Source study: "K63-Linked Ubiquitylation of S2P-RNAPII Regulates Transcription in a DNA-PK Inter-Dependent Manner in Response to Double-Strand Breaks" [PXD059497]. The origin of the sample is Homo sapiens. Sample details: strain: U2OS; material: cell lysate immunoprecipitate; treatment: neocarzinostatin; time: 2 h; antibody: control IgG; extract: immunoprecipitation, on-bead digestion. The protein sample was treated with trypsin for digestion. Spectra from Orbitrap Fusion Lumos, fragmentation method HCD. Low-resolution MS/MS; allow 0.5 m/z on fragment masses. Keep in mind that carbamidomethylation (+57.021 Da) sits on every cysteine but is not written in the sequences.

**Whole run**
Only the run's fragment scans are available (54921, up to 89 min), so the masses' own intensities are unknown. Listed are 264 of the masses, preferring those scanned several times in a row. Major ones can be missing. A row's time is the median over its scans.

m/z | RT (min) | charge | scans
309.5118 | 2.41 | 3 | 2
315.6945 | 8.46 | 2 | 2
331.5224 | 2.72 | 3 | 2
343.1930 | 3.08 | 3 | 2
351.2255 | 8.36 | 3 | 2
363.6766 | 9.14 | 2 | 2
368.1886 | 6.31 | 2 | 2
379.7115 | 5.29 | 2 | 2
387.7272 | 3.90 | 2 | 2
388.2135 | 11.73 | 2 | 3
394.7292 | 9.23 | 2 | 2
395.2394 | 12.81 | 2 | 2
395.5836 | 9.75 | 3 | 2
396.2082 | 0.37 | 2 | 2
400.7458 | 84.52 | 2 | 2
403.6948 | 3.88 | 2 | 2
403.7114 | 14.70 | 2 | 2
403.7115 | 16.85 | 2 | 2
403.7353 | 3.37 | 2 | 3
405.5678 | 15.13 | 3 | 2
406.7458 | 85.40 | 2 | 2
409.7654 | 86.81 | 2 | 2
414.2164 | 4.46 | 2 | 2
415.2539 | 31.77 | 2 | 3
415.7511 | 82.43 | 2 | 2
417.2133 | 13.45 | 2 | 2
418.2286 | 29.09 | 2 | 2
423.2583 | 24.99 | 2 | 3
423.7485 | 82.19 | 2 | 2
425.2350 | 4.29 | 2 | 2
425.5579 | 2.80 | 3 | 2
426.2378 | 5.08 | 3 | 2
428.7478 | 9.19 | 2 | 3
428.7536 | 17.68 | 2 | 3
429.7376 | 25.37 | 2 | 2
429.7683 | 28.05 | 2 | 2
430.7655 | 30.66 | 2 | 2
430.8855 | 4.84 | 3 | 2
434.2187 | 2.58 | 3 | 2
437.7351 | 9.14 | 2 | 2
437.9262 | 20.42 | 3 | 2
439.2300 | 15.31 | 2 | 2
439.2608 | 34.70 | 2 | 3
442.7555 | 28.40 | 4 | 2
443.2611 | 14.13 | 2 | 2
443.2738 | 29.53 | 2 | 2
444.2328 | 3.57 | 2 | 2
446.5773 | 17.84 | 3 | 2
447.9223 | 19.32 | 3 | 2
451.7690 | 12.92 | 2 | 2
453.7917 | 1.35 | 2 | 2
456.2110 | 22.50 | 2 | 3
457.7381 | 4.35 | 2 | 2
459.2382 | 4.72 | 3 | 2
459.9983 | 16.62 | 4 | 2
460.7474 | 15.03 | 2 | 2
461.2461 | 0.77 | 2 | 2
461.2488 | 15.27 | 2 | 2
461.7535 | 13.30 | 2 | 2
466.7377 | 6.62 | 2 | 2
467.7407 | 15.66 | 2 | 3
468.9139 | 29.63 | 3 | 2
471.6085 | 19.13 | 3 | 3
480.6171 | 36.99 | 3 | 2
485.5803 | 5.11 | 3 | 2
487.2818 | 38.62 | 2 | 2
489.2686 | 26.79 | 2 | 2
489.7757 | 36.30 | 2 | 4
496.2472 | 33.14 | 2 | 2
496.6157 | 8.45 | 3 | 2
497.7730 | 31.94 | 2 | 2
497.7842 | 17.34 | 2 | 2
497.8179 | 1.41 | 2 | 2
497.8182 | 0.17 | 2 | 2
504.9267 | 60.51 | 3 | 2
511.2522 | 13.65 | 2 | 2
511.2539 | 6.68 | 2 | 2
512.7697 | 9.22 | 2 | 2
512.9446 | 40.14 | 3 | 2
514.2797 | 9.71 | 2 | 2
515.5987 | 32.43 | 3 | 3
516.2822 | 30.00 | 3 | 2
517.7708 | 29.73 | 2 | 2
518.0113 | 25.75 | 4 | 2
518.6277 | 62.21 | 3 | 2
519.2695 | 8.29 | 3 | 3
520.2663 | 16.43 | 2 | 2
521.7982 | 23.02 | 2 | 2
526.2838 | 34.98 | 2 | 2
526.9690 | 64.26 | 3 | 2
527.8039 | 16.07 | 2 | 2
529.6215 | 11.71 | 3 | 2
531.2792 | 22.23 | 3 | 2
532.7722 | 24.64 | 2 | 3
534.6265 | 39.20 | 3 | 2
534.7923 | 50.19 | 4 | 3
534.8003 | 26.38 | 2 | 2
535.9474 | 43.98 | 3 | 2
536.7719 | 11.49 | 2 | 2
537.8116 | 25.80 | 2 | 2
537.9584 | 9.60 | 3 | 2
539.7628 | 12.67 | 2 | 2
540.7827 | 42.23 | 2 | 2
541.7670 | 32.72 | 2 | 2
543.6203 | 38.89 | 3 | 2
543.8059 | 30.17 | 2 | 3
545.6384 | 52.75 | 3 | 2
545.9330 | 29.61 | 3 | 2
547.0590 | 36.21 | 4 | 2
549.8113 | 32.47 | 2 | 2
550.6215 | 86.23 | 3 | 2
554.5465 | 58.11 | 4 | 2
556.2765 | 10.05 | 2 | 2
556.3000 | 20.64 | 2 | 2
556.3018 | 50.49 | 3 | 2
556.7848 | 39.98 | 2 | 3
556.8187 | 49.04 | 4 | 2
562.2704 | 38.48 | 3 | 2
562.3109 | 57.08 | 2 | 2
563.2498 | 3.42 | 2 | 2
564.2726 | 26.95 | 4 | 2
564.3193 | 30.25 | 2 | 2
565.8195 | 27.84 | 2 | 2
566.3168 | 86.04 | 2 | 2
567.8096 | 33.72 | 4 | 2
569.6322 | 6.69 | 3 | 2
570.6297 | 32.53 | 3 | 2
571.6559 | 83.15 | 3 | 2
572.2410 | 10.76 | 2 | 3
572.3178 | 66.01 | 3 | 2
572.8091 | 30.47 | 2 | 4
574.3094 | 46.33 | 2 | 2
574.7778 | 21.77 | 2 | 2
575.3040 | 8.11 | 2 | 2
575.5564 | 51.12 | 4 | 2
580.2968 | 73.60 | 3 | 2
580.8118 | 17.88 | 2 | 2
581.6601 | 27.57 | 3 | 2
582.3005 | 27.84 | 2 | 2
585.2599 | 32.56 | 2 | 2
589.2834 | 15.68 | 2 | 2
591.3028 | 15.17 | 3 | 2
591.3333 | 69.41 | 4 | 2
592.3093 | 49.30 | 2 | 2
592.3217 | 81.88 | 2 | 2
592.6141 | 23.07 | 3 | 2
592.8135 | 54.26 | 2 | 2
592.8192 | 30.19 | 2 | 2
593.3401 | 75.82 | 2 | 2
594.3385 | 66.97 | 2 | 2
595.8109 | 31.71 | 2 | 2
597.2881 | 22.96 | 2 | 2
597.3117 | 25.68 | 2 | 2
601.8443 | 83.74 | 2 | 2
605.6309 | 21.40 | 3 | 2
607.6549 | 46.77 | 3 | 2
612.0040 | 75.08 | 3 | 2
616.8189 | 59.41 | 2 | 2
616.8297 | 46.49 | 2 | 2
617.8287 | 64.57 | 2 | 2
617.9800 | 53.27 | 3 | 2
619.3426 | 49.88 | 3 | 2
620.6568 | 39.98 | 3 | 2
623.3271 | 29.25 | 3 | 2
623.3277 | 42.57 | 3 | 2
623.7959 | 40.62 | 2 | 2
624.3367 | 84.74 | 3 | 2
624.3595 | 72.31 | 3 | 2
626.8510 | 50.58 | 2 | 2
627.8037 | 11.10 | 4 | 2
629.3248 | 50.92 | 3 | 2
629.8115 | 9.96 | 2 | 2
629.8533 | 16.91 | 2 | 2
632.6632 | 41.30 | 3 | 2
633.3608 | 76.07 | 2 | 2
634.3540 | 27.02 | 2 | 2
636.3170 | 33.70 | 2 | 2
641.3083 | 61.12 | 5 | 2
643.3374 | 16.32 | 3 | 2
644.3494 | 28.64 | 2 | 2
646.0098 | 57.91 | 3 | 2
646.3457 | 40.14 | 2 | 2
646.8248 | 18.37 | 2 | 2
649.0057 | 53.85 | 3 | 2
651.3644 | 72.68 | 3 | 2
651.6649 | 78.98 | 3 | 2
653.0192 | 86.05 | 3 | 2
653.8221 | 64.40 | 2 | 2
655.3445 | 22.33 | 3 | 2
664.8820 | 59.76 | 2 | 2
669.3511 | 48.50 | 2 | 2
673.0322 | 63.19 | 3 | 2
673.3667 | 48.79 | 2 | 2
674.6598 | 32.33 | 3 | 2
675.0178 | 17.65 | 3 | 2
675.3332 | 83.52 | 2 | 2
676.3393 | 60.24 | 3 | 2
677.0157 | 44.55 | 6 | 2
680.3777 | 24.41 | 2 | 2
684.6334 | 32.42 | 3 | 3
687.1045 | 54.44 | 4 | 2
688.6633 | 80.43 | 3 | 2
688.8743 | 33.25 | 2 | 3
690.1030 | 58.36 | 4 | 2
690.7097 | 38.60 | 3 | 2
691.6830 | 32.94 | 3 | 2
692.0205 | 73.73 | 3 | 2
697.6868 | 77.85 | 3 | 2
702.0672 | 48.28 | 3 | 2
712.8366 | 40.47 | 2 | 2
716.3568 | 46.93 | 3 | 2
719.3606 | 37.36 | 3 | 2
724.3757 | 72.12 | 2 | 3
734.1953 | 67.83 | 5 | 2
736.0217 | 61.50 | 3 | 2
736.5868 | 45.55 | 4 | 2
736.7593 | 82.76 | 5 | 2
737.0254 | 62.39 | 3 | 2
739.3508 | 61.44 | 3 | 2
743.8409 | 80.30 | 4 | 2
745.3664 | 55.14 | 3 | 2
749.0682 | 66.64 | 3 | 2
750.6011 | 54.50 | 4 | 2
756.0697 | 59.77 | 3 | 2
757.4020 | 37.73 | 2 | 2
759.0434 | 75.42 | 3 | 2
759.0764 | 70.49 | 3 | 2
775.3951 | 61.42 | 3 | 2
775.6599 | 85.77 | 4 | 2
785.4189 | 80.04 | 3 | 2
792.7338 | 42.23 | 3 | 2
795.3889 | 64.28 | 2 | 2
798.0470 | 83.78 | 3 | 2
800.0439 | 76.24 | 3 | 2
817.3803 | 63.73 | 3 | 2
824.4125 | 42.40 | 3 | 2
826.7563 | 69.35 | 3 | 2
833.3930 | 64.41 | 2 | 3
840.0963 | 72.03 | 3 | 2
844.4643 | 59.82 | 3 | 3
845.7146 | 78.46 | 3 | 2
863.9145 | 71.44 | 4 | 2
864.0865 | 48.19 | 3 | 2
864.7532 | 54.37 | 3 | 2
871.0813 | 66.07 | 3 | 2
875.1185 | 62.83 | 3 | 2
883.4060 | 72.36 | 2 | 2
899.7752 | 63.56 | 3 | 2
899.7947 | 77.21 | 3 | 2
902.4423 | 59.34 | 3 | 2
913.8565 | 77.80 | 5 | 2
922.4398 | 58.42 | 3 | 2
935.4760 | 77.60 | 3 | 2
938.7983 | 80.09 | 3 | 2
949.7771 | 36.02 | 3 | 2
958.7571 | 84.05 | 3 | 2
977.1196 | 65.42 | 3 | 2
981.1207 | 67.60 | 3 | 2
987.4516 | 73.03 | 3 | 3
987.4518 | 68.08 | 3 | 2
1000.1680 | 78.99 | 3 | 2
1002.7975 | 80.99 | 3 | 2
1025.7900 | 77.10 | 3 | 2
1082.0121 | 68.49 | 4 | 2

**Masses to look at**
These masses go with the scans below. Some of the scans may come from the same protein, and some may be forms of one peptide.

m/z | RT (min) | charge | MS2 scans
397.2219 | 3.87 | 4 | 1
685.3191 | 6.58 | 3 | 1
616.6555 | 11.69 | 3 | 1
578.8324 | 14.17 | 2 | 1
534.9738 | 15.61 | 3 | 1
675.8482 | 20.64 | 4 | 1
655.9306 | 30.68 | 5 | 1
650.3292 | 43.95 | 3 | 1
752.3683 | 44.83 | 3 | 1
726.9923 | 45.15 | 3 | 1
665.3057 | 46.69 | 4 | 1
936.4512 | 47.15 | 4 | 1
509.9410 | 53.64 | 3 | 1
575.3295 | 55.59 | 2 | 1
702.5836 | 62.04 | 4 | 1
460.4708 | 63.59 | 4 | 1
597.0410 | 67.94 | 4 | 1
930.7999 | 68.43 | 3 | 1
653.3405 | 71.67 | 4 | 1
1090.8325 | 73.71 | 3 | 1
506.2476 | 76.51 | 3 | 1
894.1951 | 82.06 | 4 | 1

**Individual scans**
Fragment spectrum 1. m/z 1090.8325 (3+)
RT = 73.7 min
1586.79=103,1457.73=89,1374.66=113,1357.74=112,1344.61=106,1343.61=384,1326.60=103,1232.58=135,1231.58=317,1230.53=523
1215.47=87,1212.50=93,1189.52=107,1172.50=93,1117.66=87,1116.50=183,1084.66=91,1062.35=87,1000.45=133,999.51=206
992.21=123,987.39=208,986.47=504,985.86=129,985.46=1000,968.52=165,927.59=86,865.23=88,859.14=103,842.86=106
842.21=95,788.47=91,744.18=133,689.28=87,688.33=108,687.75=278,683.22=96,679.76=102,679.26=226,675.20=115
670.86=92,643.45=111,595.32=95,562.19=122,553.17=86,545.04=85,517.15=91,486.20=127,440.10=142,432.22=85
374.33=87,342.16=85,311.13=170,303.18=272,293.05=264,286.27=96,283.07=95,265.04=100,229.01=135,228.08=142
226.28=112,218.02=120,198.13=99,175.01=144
Match: GPAGPALGRHWGAGWDGGHHYPEMDARQ(deam)ER selected as M+1, 25%; or GPAGPALGRHWGAGWDGGHHYPEMDARQER selected as M+2, 10%; or other, 65%
From: Cdc42 effector protein 1 (CDC42EP1, Q00587), if the peptide is right
Fragment assignments, taking the likeliest candidate:
175.01	y1
198.13	a3
226.28	b3 or b6++
265.04	b4-H2O
283.07	b4
643.45	b14++ or y5-NH3
1084.66	parent-H2O+++
1586.79	b16

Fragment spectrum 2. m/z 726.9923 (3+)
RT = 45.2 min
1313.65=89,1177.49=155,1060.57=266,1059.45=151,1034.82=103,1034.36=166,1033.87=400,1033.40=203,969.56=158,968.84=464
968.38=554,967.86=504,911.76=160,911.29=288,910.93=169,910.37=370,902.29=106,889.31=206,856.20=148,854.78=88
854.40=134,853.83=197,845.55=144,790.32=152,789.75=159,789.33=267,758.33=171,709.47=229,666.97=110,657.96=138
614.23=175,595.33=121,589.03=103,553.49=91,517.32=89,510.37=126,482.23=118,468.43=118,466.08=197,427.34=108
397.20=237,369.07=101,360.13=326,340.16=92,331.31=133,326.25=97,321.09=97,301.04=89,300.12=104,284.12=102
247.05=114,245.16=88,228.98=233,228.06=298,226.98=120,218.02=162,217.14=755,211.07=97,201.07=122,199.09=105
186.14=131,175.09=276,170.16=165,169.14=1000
Match: LMDLECSRDGLMYEQYR, 99%
From: Exocyst complex component 3 (EXOC3, O60645)
Fragment assignments:
175.09	y1
217.14	a2
245.16	b2
321.09	y2-NH3
360.13	b3
466.08	y3
595.33	y4
709.47	y11++
758.33	y5
789.33	y12++
853.83	y13++
889.31	y6
910.37	y14++
968.38	y15++
1033.87	y16++
1059.45	y8
1177.49	b10

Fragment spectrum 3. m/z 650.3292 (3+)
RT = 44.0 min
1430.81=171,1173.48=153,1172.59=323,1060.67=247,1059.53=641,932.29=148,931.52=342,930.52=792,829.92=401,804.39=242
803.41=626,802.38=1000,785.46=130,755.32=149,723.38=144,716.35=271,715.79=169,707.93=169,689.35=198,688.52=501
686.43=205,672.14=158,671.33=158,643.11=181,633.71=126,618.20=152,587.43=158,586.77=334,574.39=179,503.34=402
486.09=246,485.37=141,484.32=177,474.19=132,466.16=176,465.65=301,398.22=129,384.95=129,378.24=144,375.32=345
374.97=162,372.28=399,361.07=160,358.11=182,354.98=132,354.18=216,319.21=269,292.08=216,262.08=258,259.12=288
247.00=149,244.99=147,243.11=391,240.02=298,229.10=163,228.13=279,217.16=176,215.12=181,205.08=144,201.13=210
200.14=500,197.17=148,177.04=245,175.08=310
Match: SGFNLEELEKNNAQSIR, 99%
From: Guanine nucleotide-binding protein-like 3 (GNL3, Q9BVP2)
Fragment assignments:
175.08	y1
292.08	b3
354.18	y9+++
375.32	y3
465.65	y8++
503.34	y4
574.39	y5 or b10++
586.77	y10++
671.33	y6-NH3
688.52	b12++
716.35	y12++
785.46	y7-NH3
802.38	y7
803.41	y7 M+1
829.92	y14++
930.52	y8
1059.53	y9
1060.67	y9 M+1
1172.59	y10
1173.48	y10 M+1
1430.81	y12

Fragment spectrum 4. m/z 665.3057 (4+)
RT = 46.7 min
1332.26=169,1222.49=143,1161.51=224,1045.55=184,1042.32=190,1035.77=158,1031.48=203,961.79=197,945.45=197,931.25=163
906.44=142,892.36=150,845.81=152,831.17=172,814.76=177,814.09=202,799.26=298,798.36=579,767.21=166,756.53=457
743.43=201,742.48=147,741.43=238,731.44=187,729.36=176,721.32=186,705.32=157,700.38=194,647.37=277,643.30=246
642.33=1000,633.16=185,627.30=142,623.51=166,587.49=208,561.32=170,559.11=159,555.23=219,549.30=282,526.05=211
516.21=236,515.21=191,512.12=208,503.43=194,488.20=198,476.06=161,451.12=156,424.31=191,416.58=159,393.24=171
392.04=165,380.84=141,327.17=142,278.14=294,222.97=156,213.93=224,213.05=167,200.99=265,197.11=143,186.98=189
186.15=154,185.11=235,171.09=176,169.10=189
Match: KDSGQYEKDFLEADAYGVSYNMK, 99%
From: Ankyrin repeat domain-containing protein 11 (ANKRD11, Q6UB99)
Fragment assignments:
278.14	y2
392.04	y3
488.20	a5
516.21	b5
555.23	y4
642.33	y5
643.30	y5 M+1
647.37	b11-H2O++
721.32	b12++
741.43	y6
742.48	y6 M+1
756.53	b13++
798.36	y7
799.26	y7 M+1
814.09	b14++
931.25	b16++

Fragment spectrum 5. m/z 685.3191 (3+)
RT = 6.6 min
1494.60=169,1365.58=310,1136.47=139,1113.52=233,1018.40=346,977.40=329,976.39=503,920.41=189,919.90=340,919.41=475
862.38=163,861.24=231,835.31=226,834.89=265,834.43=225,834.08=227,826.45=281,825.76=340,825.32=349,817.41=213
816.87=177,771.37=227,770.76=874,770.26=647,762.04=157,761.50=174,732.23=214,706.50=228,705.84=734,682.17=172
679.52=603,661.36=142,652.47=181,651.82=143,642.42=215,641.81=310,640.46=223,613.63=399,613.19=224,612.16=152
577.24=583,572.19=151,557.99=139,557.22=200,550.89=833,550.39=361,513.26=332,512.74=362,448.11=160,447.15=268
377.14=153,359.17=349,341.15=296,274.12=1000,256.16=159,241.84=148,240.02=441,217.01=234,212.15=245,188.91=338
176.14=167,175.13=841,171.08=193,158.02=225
Match: TDGLQEKEEGREAYASDR, 99%
From: Ankyrin repeat domain-containing protein 11 (ANKRD11, Q6UB99)
Fragment assignments:
158.02	y1-NH3
175.13	y1
188.91	a2 or y3++
217.01	b2
256.16	b3-H2O
274.12	b3
377.14	y3
512.74	y9++
577.24	y10++
613.63	y16+++ or b11-H2O++
641.81	y11++
651.82	y17+++
679.52	parent-H2O+++
682.17	y6
705.84	y12++
761.50	y13-H2O++
770.76	y13++
834.43	y14++
919.41	y16++
1136.47	y10-NH3

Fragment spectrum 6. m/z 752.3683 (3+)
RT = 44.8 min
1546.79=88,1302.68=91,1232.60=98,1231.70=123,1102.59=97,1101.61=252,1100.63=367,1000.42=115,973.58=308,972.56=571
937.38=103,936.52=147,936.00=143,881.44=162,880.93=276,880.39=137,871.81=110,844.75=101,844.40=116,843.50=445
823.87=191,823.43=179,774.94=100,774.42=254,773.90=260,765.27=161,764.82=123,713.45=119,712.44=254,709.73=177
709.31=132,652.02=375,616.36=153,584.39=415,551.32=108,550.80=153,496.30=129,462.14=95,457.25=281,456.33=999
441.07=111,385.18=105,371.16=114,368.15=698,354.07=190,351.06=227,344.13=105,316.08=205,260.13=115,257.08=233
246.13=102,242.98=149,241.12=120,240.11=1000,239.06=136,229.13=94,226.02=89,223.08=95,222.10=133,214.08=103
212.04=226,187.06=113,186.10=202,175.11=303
Match: (pyro)-QQQQNVEDAMKEMQKPLAR, 99%
From: BUD13 homolog (BUD13, Q9BRD0)
Fragment assignments:
175.11	y1
212.04	a2
222.10	b2-H2O
229.13	y2-NH3 or y4++
240.11	b2
246.13	y2
351.06	b3-NH3
368.15	b3
456.33	y4
457.25	y4 M+1
496.30	b4
550.80	y9++
584.39	y5
616.36	y10++
652.02	y11++
709.31	b6
712.44	y6
713.45	y6 M+1
773.90	y13++
823.87	y14++
843.50	y7
844.40	y7 M+1
880.93	y15++
972.56	y8
973.58	y8 M+1
1100.63	y9
1101.61	y9 M+1
1231.70	y10
1232.60	y10 M+1
1302.68	y11
1546.79	y13

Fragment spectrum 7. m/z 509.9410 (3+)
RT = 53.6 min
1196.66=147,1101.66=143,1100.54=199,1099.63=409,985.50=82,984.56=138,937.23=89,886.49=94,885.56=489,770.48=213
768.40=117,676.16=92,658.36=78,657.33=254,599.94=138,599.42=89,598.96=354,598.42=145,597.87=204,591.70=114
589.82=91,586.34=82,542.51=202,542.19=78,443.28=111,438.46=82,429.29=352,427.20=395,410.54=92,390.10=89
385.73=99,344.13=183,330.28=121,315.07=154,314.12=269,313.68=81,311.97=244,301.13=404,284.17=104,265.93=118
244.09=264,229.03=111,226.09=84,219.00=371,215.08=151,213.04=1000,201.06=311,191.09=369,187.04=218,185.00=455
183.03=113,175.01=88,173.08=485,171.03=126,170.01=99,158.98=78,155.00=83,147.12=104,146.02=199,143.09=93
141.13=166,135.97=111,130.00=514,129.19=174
Match: MSLPDVDLDLKGPK, 99%
From: Neuroblast differentiation-associated protein AHNAK (AHNAK, Q09666)
Fragment assignments:
129.19	y1-H2O
191.09	a2
201.06	b2-H2O
219.00	b2
226.09	y2-H2O
244.09	y2
284.17	y3-NH3
301.13	y3
314.12	b3-H2O
385.73	y7++
427.20	b8-H2O++
429.29	y4 or b4
443.28	y8++
542.51	y5
598.96	y11++
657.33	y6
658.36	y6 M+1
770.48	y7
885.56	y8
886.49	y8 M+1
984.56	y9
985.50	y9 M+1
1099.63	y10 or b10
1196.66	y11

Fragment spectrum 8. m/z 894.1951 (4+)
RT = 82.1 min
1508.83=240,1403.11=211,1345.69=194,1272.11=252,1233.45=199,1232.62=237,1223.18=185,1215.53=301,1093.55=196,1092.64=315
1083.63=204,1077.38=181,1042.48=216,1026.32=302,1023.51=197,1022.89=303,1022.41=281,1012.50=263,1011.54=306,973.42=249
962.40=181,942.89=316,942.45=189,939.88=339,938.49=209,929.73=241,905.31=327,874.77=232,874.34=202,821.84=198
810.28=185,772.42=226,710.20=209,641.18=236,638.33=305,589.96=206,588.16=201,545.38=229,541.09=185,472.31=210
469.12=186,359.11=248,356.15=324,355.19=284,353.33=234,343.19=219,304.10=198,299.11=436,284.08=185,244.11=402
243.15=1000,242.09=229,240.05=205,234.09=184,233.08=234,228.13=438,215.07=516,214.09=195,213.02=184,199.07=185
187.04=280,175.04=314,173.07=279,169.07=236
Match: IELNDSVNENSDTVGQIVHYIMKNEANADVLK selected as M+1, 90%
From: RELT-like protein 1 (RELL1, Q8IUW5)
Fragment assignments:
215.07	a2
242.09	y2-H2O
243.15	b2
356.15	b3
359.11	y3
545.38	y5
929.73	y16++
973.42	y9
1022.41	y18++
1215.53	b11
1223.18	y22++
1232.62	y11
1233.45	y11 M+1
1345.69	y12
1508.83	y13

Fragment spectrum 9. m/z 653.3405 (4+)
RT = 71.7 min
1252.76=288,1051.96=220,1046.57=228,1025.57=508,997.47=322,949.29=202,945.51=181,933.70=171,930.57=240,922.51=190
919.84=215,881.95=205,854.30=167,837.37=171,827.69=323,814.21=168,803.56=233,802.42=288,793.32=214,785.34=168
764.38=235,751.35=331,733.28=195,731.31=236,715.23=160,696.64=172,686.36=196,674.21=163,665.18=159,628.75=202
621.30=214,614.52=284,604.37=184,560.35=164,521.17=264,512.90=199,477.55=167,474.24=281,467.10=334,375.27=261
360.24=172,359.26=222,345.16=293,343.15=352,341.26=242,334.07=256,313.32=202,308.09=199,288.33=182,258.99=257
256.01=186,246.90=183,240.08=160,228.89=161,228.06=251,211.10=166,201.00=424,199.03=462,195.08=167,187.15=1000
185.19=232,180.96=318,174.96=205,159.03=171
Match: ESGSEKPSEDVLVKVFEKFGEIR selected as M+1, 99%
From: A-kinase anchor protein 17A (AKAP17A, Q02040)
Fragment assignments:
174.96	y1
199.03	b2-H2O
288.33	y2
343.15	b4-H2O
375.27	y6++
474.24	y4
604.37	y5-NH3
621.30	y5
715.23	b7
733.28	y12++
785.34	b8-NH3
793.32	b15++
802.42	b8
827.69	y22+++
1025.57	y8
1046.57	b10
1252.76	y10

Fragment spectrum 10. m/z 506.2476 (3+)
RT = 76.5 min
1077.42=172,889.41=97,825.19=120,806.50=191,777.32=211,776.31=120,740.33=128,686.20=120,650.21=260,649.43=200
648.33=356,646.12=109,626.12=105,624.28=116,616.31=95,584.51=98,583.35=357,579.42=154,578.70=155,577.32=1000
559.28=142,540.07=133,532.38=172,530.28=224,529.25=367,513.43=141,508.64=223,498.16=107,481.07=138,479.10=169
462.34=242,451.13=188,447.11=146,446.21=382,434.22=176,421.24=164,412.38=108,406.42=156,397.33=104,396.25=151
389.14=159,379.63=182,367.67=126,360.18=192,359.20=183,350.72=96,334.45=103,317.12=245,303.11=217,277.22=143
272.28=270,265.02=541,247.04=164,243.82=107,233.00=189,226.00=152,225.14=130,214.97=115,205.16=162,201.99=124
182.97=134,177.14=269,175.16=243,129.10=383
Match: EYMGFIQAMSALR, 99%
From: A-kinase anchor protein 17A (AKAP17A, Q02040)
Fragment assignments:
175.16	y1
265.02	a2
359.20	y3
389.14	y7++
446.21	y4
447.11	y4 M+1
481.07	b4
559.28	y5-H2O
577.32	y5
648.33	y6
649.43	y6 M+1
776.31	y7
889.41	y8

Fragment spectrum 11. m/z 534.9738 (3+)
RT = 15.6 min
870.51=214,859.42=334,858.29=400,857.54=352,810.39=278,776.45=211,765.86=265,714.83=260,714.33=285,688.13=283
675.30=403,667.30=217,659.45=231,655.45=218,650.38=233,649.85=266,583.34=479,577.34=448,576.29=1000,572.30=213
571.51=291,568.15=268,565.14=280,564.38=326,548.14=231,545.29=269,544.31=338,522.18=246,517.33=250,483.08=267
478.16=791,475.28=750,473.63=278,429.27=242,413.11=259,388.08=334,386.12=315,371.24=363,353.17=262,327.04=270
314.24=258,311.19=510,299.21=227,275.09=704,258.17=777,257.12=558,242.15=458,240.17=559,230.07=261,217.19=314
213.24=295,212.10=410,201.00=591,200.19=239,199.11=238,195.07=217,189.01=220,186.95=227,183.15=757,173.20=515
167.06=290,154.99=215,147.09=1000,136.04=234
Match: QTLKEVQTVTSIQK, 99%
From: Ribosome quality control complex subunit NEMF (NEMF, O60524)
Fragment assignments:
147.09	y1
230.07	b2
257.12	y2-H2O
275.09	y2
388.08	y3
475.28	y4
576.29	y5
577.34	y5 M+1
675.30	y6
776.45	y7

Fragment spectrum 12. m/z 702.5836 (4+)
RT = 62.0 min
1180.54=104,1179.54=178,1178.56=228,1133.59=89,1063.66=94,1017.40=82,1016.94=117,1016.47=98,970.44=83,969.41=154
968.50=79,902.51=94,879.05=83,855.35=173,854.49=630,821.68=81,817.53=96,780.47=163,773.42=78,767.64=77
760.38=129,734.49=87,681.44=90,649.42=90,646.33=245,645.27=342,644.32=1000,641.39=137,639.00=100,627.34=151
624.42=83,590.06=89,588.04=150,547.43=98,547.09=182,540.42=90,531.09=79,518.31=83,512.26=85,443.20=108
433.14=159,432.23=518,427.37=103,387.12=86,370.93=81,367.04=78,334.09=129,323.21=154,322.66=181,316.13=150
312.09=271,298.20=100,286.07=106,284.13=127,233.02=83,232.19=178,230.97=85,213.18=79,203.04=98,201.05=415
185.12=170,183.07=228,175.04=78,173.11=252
Match: EAEMDSIPMGLNKHWVDPLPDAEGR, 99%
From: ATP-dependent RNA helicase DHX8 (DHX8, Q14562)
Fragment assignments:
173.11	a2
175.04	y1
183.07	b2-H2O
201.05	b2
232.19	y2
312.09	b3-H2O
322.66	y6++
432.23	y4
433.14	y4 M+1
443.20	b4-H2O
531.09	b10++
644.32	y6
645.27	y6 M+1
760.38	y13++
817.53	y14++
854.49	y8
902.51	y16++
969.41	y9
970.44	y9 M+1
1016.47	y18++

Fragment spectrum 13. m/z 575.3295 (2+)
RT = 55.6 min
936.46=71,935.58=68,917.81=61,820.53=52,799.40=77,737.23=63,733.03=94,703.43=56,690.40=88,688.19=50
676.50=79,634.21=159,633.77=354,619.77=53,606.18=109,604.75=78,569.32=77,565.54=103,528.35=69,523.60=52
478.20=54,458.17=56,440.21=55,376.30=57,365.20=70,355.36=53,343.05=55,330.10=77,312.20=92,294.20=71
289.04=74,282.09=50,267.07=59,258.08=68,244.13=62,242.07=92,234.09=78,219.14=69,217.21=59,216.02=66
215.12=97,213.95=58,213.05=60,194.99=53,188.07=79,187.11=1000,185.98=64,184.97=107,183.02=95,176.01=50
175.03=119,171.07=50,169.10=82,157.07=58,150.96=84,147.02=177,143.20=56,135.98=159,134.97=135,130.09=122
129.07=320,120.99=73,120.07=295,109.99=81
Match: TLDTIQLAFK, 95%
From: Lysophosphatidylcholine acyltransferase 1 (LPCAT1, Q8NF37)
Fragment assignments:
120.07	imm F
129.07	y1-H2O
147.02	y1
187.11	a2
215.12	b2
294.20	y2
312.20	b3-H2O
330.10	b3
365.20	y3
478.20	y4
606.18	y5
820.53	y7
935.58	y8

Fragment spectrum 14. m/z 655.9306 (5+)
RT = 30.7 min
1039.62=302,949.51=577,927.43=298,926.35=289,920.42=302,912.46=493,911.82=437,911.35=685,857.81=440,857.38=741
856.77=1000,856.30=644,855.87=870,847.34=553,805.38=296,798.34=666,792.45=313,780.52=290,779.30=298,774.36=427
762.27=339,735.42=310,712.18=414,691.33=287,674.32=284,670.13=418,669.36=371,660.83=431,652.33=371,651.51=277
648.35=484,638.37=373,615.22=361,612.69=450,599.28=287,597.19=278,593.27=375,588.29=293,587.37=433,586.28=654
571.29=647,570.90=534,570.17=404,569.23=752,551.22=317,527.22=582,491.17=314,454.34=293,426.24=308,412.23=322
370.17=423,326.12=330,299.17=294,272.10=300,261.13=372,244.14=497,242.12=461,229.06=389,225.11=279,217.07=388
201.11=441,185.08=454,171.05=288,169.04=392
Match: KLETNPDIKPSNVEPMEKEFGLCKTENK, 99%
From: Guanine nucleotide-binding protein-like 3 (GNL3, Q9BVP2)
Fragment assignments:
225.11	b2-NH3
242.12	b2
261.13	y2
454.34	b4-H2O
491.17	y4
586.28	b5
652.33	parent-H2O^5
669.36	b12++
779.30	y6
798.34	b7
855.87	y14++
911.35	b8
920.42	y15++
949.51	y8
1039.62	b9

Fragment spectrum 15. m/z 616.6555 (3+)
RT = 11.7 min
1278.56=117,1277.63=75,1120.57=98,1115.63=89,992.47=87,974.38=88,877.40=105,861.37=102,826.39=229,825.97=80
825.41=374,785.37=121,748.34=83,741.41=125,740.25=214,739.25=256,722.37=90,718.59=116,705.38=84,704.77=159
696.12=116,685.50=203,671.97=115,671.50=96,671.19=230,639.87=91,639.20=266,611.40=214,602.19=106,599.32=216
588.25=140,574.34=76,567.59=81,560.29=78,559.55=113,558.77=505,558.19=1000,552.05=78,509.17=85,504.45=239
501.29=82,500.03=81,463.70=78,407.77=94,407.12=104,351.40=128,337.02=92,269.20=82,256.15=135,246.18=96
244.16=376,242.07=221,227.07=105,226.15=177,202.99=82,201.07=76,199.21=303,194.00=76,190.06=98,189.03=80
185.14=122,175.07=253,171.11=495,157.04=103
Match: VVGLAMGTKDKEDEVTR, 99%
From: Lysine-specific demethylase 5A (KDM5A, P29375)
Fragment assignments:
157.04	y1-H2O
171.11	a2
175.07	y1
199.21	b2
256.15	b3
407.77	y10+++
504.45	y4
558.77	b16+++
560.29	y9++
639.20	y11++
704.77	y12++
748.34	y6
825.41	y15++
1277.63	y11

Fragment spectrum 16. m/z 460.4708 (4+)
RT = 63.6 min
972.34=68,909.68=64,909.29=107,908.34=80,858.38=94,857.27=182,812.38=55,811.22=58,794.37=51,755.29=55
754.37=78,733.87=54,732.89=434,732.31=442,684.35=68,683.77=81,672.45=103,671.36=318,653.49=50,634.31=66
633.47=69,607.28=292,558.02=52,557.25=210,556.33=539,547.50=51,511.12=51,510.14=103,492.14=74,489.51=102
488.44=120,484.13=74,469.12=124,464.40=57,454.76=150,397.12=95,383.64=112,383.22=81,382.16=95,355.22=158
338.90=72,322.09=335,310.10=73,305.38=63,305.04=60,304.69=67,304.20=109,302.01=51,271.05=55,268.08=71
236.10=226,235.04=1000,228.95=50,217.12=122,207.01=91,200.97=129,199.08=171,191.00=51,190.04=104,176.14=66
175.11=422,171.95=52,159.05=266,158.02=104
Match: IDFPTRHDWDSFFR, 99%
From: A-kinase anchor protein 17A (AKAP17A, Q02040)
Fragment assignments:
158.02	y1-NH3
159.05	imm W
175.11	y1
200.97	a2
228.95	b2
235.04	y3++
304.20	y2-H2O
322.09	y2
469.12	y3
556.33	y4
557.25	y4 M+1
671.36	y5
672.45	y5 M+1
683.77	y10++
732.31	y11++
857.27	y6
858.38	y6 M+1
972.34	y7

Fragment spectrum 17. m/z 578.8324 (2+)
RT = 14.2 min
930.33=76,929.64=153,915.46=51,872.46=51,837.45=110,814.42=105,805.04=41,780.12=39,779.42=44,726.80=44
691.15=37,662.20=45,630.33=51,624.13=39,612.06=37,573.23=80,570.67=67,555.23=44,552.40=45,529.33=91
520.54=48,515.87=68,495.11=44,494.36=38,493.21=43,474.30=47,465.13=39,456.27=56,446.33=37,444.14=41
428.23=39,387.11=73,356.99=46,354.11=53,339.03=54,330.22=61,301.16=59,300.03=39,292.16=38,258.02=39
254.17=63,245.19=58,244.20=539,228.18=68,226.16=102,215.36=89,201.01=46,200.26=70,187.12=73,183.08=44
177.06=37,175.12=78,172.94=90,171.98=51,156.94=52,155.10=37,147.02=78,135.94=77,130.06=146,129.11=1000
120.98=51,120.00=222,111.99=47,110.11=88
Match: VKGDVDVSLPK, 90%
From: Neuroblast differentiation-associated protein AHNAK (AHNAK, Q09666)
Fragment assignments:
129.11	y1-H2O
147.02	y1
200.26	a2
226.16	y2-H2O
228.18	b2
244.20	y2
529.33	y10++
872.46	y8
929.64	y9

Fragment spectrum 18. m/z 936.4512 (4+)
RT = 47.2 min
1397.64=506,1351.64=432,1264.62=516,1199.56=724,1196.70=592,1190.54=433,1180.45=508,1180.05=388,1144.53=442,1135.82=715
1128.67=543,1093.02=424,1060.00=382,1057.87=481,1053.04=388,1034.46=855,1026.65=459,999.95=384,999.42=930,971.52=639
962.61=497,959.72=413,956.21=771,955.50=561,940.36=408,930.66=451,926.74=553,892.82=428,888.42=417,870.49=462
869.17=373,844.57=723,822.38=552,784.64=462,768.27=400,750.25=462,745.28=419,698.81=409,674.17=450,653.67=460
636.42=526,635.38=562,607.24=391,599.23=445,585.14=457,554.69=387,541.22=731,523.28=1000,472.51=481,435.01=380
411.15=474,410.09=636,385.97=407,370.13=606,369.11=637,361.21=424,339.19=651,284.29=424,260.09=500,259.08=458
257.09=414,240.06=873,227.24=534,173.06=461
Match: QQVALLMQMTAEESANSPVDTTPKHPSQSTVCQK selected as M+1, 60%; or Q(deam)QVALLMQMTAEESANSPVDTTPKHPSQSTVCQK, 15%; or QQVALLMQMTAEESAN(deam)SPVDTTPKHPSQSTVCQK, 5%; or other, 20%
From: Ankyrin repeat domain-containing protein 11 (ANKRD11, Q6UB99)
Fragment assignments, taking the likeliest candidate:
257.09	b2
435.01	y3
635.38	y5
955.50	y17++
999.42	y18++
1034.46	y9
1144.53	b10
1199.56	y22++ or b33+++

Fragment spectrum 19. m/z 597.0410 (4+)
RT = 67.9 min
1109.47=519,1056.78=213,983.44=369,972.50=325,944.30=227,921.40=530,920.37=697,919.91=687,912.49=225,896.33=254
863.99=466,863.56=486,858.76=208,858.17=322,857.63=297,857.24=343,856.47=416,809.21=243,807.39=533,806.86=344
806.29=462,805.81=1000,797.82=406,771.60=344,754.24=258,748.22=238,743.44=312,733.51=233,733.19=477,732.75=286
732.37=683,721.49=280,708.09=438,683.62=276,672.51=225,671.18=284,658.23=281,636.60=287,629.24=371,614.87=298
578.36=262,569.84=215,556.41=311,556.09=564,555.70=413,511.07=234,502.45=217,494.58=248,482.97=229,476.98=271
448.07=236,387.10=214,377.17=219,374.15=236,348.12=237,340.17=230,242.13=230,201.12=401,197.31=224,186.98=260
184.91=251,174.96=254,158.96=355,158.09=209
Compared with scan 16, this peptide measures about 546.28 Da heavier. Shared peaks include that scan's y1, y4, y5, y7, y10++ and y11++.
Match: AAEFKIDFPTRHDWDSFFR, 99%
From: A-kinase anchor protein 17A (AKAP17A, Q02040)
Fragment assignments:
158.09	y1-NH3
158.96	imm W
174.96	y1
556.09	y4
671.18	y5
683.62	y10++
732.37	y11++
805.81	y12++
863.56	y13++
920.37	y14++
972.50	y7
1109.47	y8

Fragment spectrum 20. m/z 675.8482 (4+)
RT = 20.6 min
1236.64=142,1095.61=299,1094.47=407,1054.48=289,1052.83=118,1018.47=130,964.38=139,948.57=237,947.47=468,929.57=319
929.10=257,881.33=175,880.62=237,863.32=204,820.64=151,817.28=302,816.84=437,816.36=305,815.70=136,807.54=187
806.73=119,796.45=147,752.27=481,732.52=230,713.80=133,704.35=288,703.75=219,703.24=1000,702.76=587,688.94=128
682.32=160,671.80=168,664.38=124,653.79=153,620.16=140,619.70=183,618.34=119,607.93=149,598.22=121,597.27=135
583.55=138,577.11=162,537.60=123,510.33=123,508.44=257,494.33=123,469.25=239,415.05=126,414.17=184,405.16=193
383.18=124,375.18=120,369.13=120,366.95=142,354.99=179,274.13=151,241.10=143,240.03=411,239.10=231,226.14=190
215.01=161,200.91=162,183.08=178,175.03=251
Match: QKNDEKTPQGAVPAYLLDREGQSR, 90%
From: Ribosome biogenesis protein NSA2 homolog (NSA2, O95478)
Fragment assignments:
175.03	y1
239.10	b2-H2O
366.95	y6++
469.25	b4-NH3 or y12+++
597.27	b5-H2O
703.24	y12++
732.52	y6
752.27	y13++ or b20+++
816.84	y15++
880.62	y16++
929.10	y17++
1236.64	y10

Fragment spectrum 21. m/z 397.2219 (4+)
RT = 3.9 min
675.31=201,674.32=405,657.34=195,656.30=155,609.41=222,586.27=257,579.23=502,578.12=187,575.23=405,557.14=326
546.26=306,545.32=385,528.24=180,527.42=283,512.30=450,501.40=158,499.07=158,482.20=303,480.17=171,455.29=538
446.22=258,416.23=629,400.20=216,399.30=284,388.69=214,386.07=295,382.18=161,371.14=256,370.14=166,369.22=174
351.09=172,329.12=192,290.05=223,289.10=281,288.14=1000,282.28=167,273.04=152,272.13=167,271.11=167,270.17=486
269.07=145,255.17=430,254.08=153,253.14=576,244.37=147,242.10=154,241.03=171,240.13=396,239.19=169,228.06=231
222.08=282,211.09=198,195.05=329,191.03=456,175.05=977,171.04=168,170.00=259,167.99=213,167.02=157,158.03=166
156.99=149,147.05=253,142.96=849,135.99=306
Match: LREQEQKEEKLR, 99%
From: A-kinase anchor protein 17A (AKAP17A, Q02040)
Fragment assignments:
158.03	y1-NH3
175.05	y1
253.14	b2-NH3
270.17	b2
288.14	y2
382.18	b3-NH3
416.23	y3
545.32	y4
656.30	b5
657.34	y5-NH3
674.32	y5
675.31	y5 M+1

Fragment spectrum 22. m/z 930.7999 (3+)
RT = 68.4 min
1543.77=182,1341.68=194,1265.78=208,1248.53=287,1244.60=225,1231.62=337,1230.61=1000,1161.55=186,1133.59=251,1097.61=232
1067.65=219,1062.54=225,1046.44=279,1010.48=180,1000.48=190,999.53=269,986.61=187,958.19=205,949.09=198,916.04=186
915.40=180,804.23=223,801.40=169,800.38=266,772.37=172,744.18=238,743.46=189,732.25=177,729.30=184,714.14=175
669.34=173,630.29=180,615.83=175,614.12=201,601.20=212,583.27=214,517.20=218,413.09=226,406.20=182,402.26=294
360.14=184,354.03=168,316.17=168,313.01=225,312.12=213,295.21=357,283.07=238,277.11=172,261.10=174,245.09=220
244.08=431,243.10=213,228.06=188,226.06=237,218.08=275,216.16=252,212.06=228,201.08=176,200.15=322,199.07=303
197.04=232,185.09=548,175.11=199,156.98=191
Match: YLKNEVEEGVSPSQPSMDGILDAIAK, 99%
From: Exocyst complex component 3 (EXOC3, O60645)
Fragment assignments:
200.15	y2-H2O
218.08	y2
277.11	b2
402.26	y4
517.20	y5
615.83	y12++ or b11-H2O++
630.29	y6
729.30	b6-H2O
743.46	y7
800.38	y8
801.40	y8 M+1
915.40	y9
949.09	y19-H2O++
958.19	y19++
1046.44	y10
1062.54	b9
1133.59	y11
1161.55	b10
1230.61	y12
1231.62	y12 M+1
1248.53	b11

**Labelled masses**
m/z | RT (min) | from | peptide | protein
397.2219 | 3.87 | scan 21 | LREQEQKEEKLR | AKAP17A
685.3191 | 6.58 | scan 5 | TDGLQEKEEGREAYASDR | ANKRD11
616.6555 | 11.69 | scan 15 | VVGLAMGTKDKEDEVTR | KDM5A
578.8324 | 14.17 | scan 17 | VKGDVDVSLPK | AHNAK
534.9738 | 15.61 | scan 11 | QTLKEVQTVTSIQK | NEMF
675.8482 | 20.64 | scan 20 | QKNDEKTPQGAVPAYLLDREGQSR | NSA2
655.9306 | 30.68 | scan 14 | KLETNPDIKPSNVEPMEKEFGLCKTENK | GNL3
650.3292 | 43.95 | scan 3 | SGFNLEELEKNNAQSIR | GNL3
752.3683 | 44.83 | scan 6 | (pyro)-QQQQNVEDAMKEMQKPLAR | BUD13
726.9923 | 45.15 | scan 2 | LMDLECSRDGLMYEQYR | EXOC3
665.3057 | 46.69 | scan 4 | KDSGQYEKDFLEADAYGVSYNMK | ANKRD11
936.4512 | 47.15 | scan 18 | QQVALLMQMTAEESANSPVDTTPKHPSQSTVCQK selected as M+1 (uncertain) | ANKRD11
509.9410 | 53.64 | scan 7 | MSLPDVDLDLKGPK | AHNAK
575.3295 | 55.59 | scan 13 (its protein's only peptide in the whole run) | TLDTIQLAFK | LPCAT1 (rests on one peptide)
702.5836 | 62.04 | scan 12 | EAEMDSIPMGLNKHWVDPLPDAEGR | DHX8
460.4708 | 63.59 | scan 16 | IDFPTRHDWDSFFR | AKAP17A
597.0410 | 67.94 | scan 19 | AAEFKIDFPTRHDWDSFFR | AKAP17A
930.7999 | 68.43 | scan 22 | YLKNEVEEGVSPSQPSMDGILDAIAK | EXOC3
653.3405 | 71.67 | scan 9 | ESGSEKPSEDVLVKVFEKFGEIR selected as M+1 | AKAP17A
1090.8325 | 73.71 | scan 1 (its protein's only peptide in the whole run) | GPAGPALGRHWGAGWDGGHHYPEMDARQ(deam)ER selected as M+1 (only a guess) | CDC42EP1, if the peptide is right (rests on one peptide)
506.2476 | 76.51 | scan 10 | EYMGFIQAMSALR | AKAP17A
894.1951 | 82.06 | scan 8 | IELNDSVNENSDTVGQIVHYIMKNEANADVLK selected as M+1 | RELL1

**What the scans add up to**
- Scans 2 and 22: 2 peptides of Exocyst complex component 3 (EXOC3, O60645). These scans cover residues 145-161 and 511-536 of its 745 residues.
- Scans 3 and 14: 2 peptides of Guanine nucleotide-binding protein-like 3 (GNL3, Q9BVP2). These scans cover residues 91-118 and 425-441 of its 549 residues.
- Scans 4, 5 and 18: 3 peptides of Ankyrin repeat domain-containing protein 11 (ANKRD11, Q6UB99). These scans cover residues 115-148, 1146-1163 and 1387-1409 of its 2663 residues.
- Scans 7 and 17: 2 peptides of Neuroblast differentiation-associated protein AHNAK (AHNAK, Q09666). These scans cover residues 1067-1080 and 2131-2141 of its 5890 residues.
- Scans 9, 10, 16, 19 and 21: 5 peptides of A-kinase anchor protein 17A (AKAP17A, Q02040). These scans cover residues 114-132, 163-185, 223-235 and 388-399 of its 695 residues.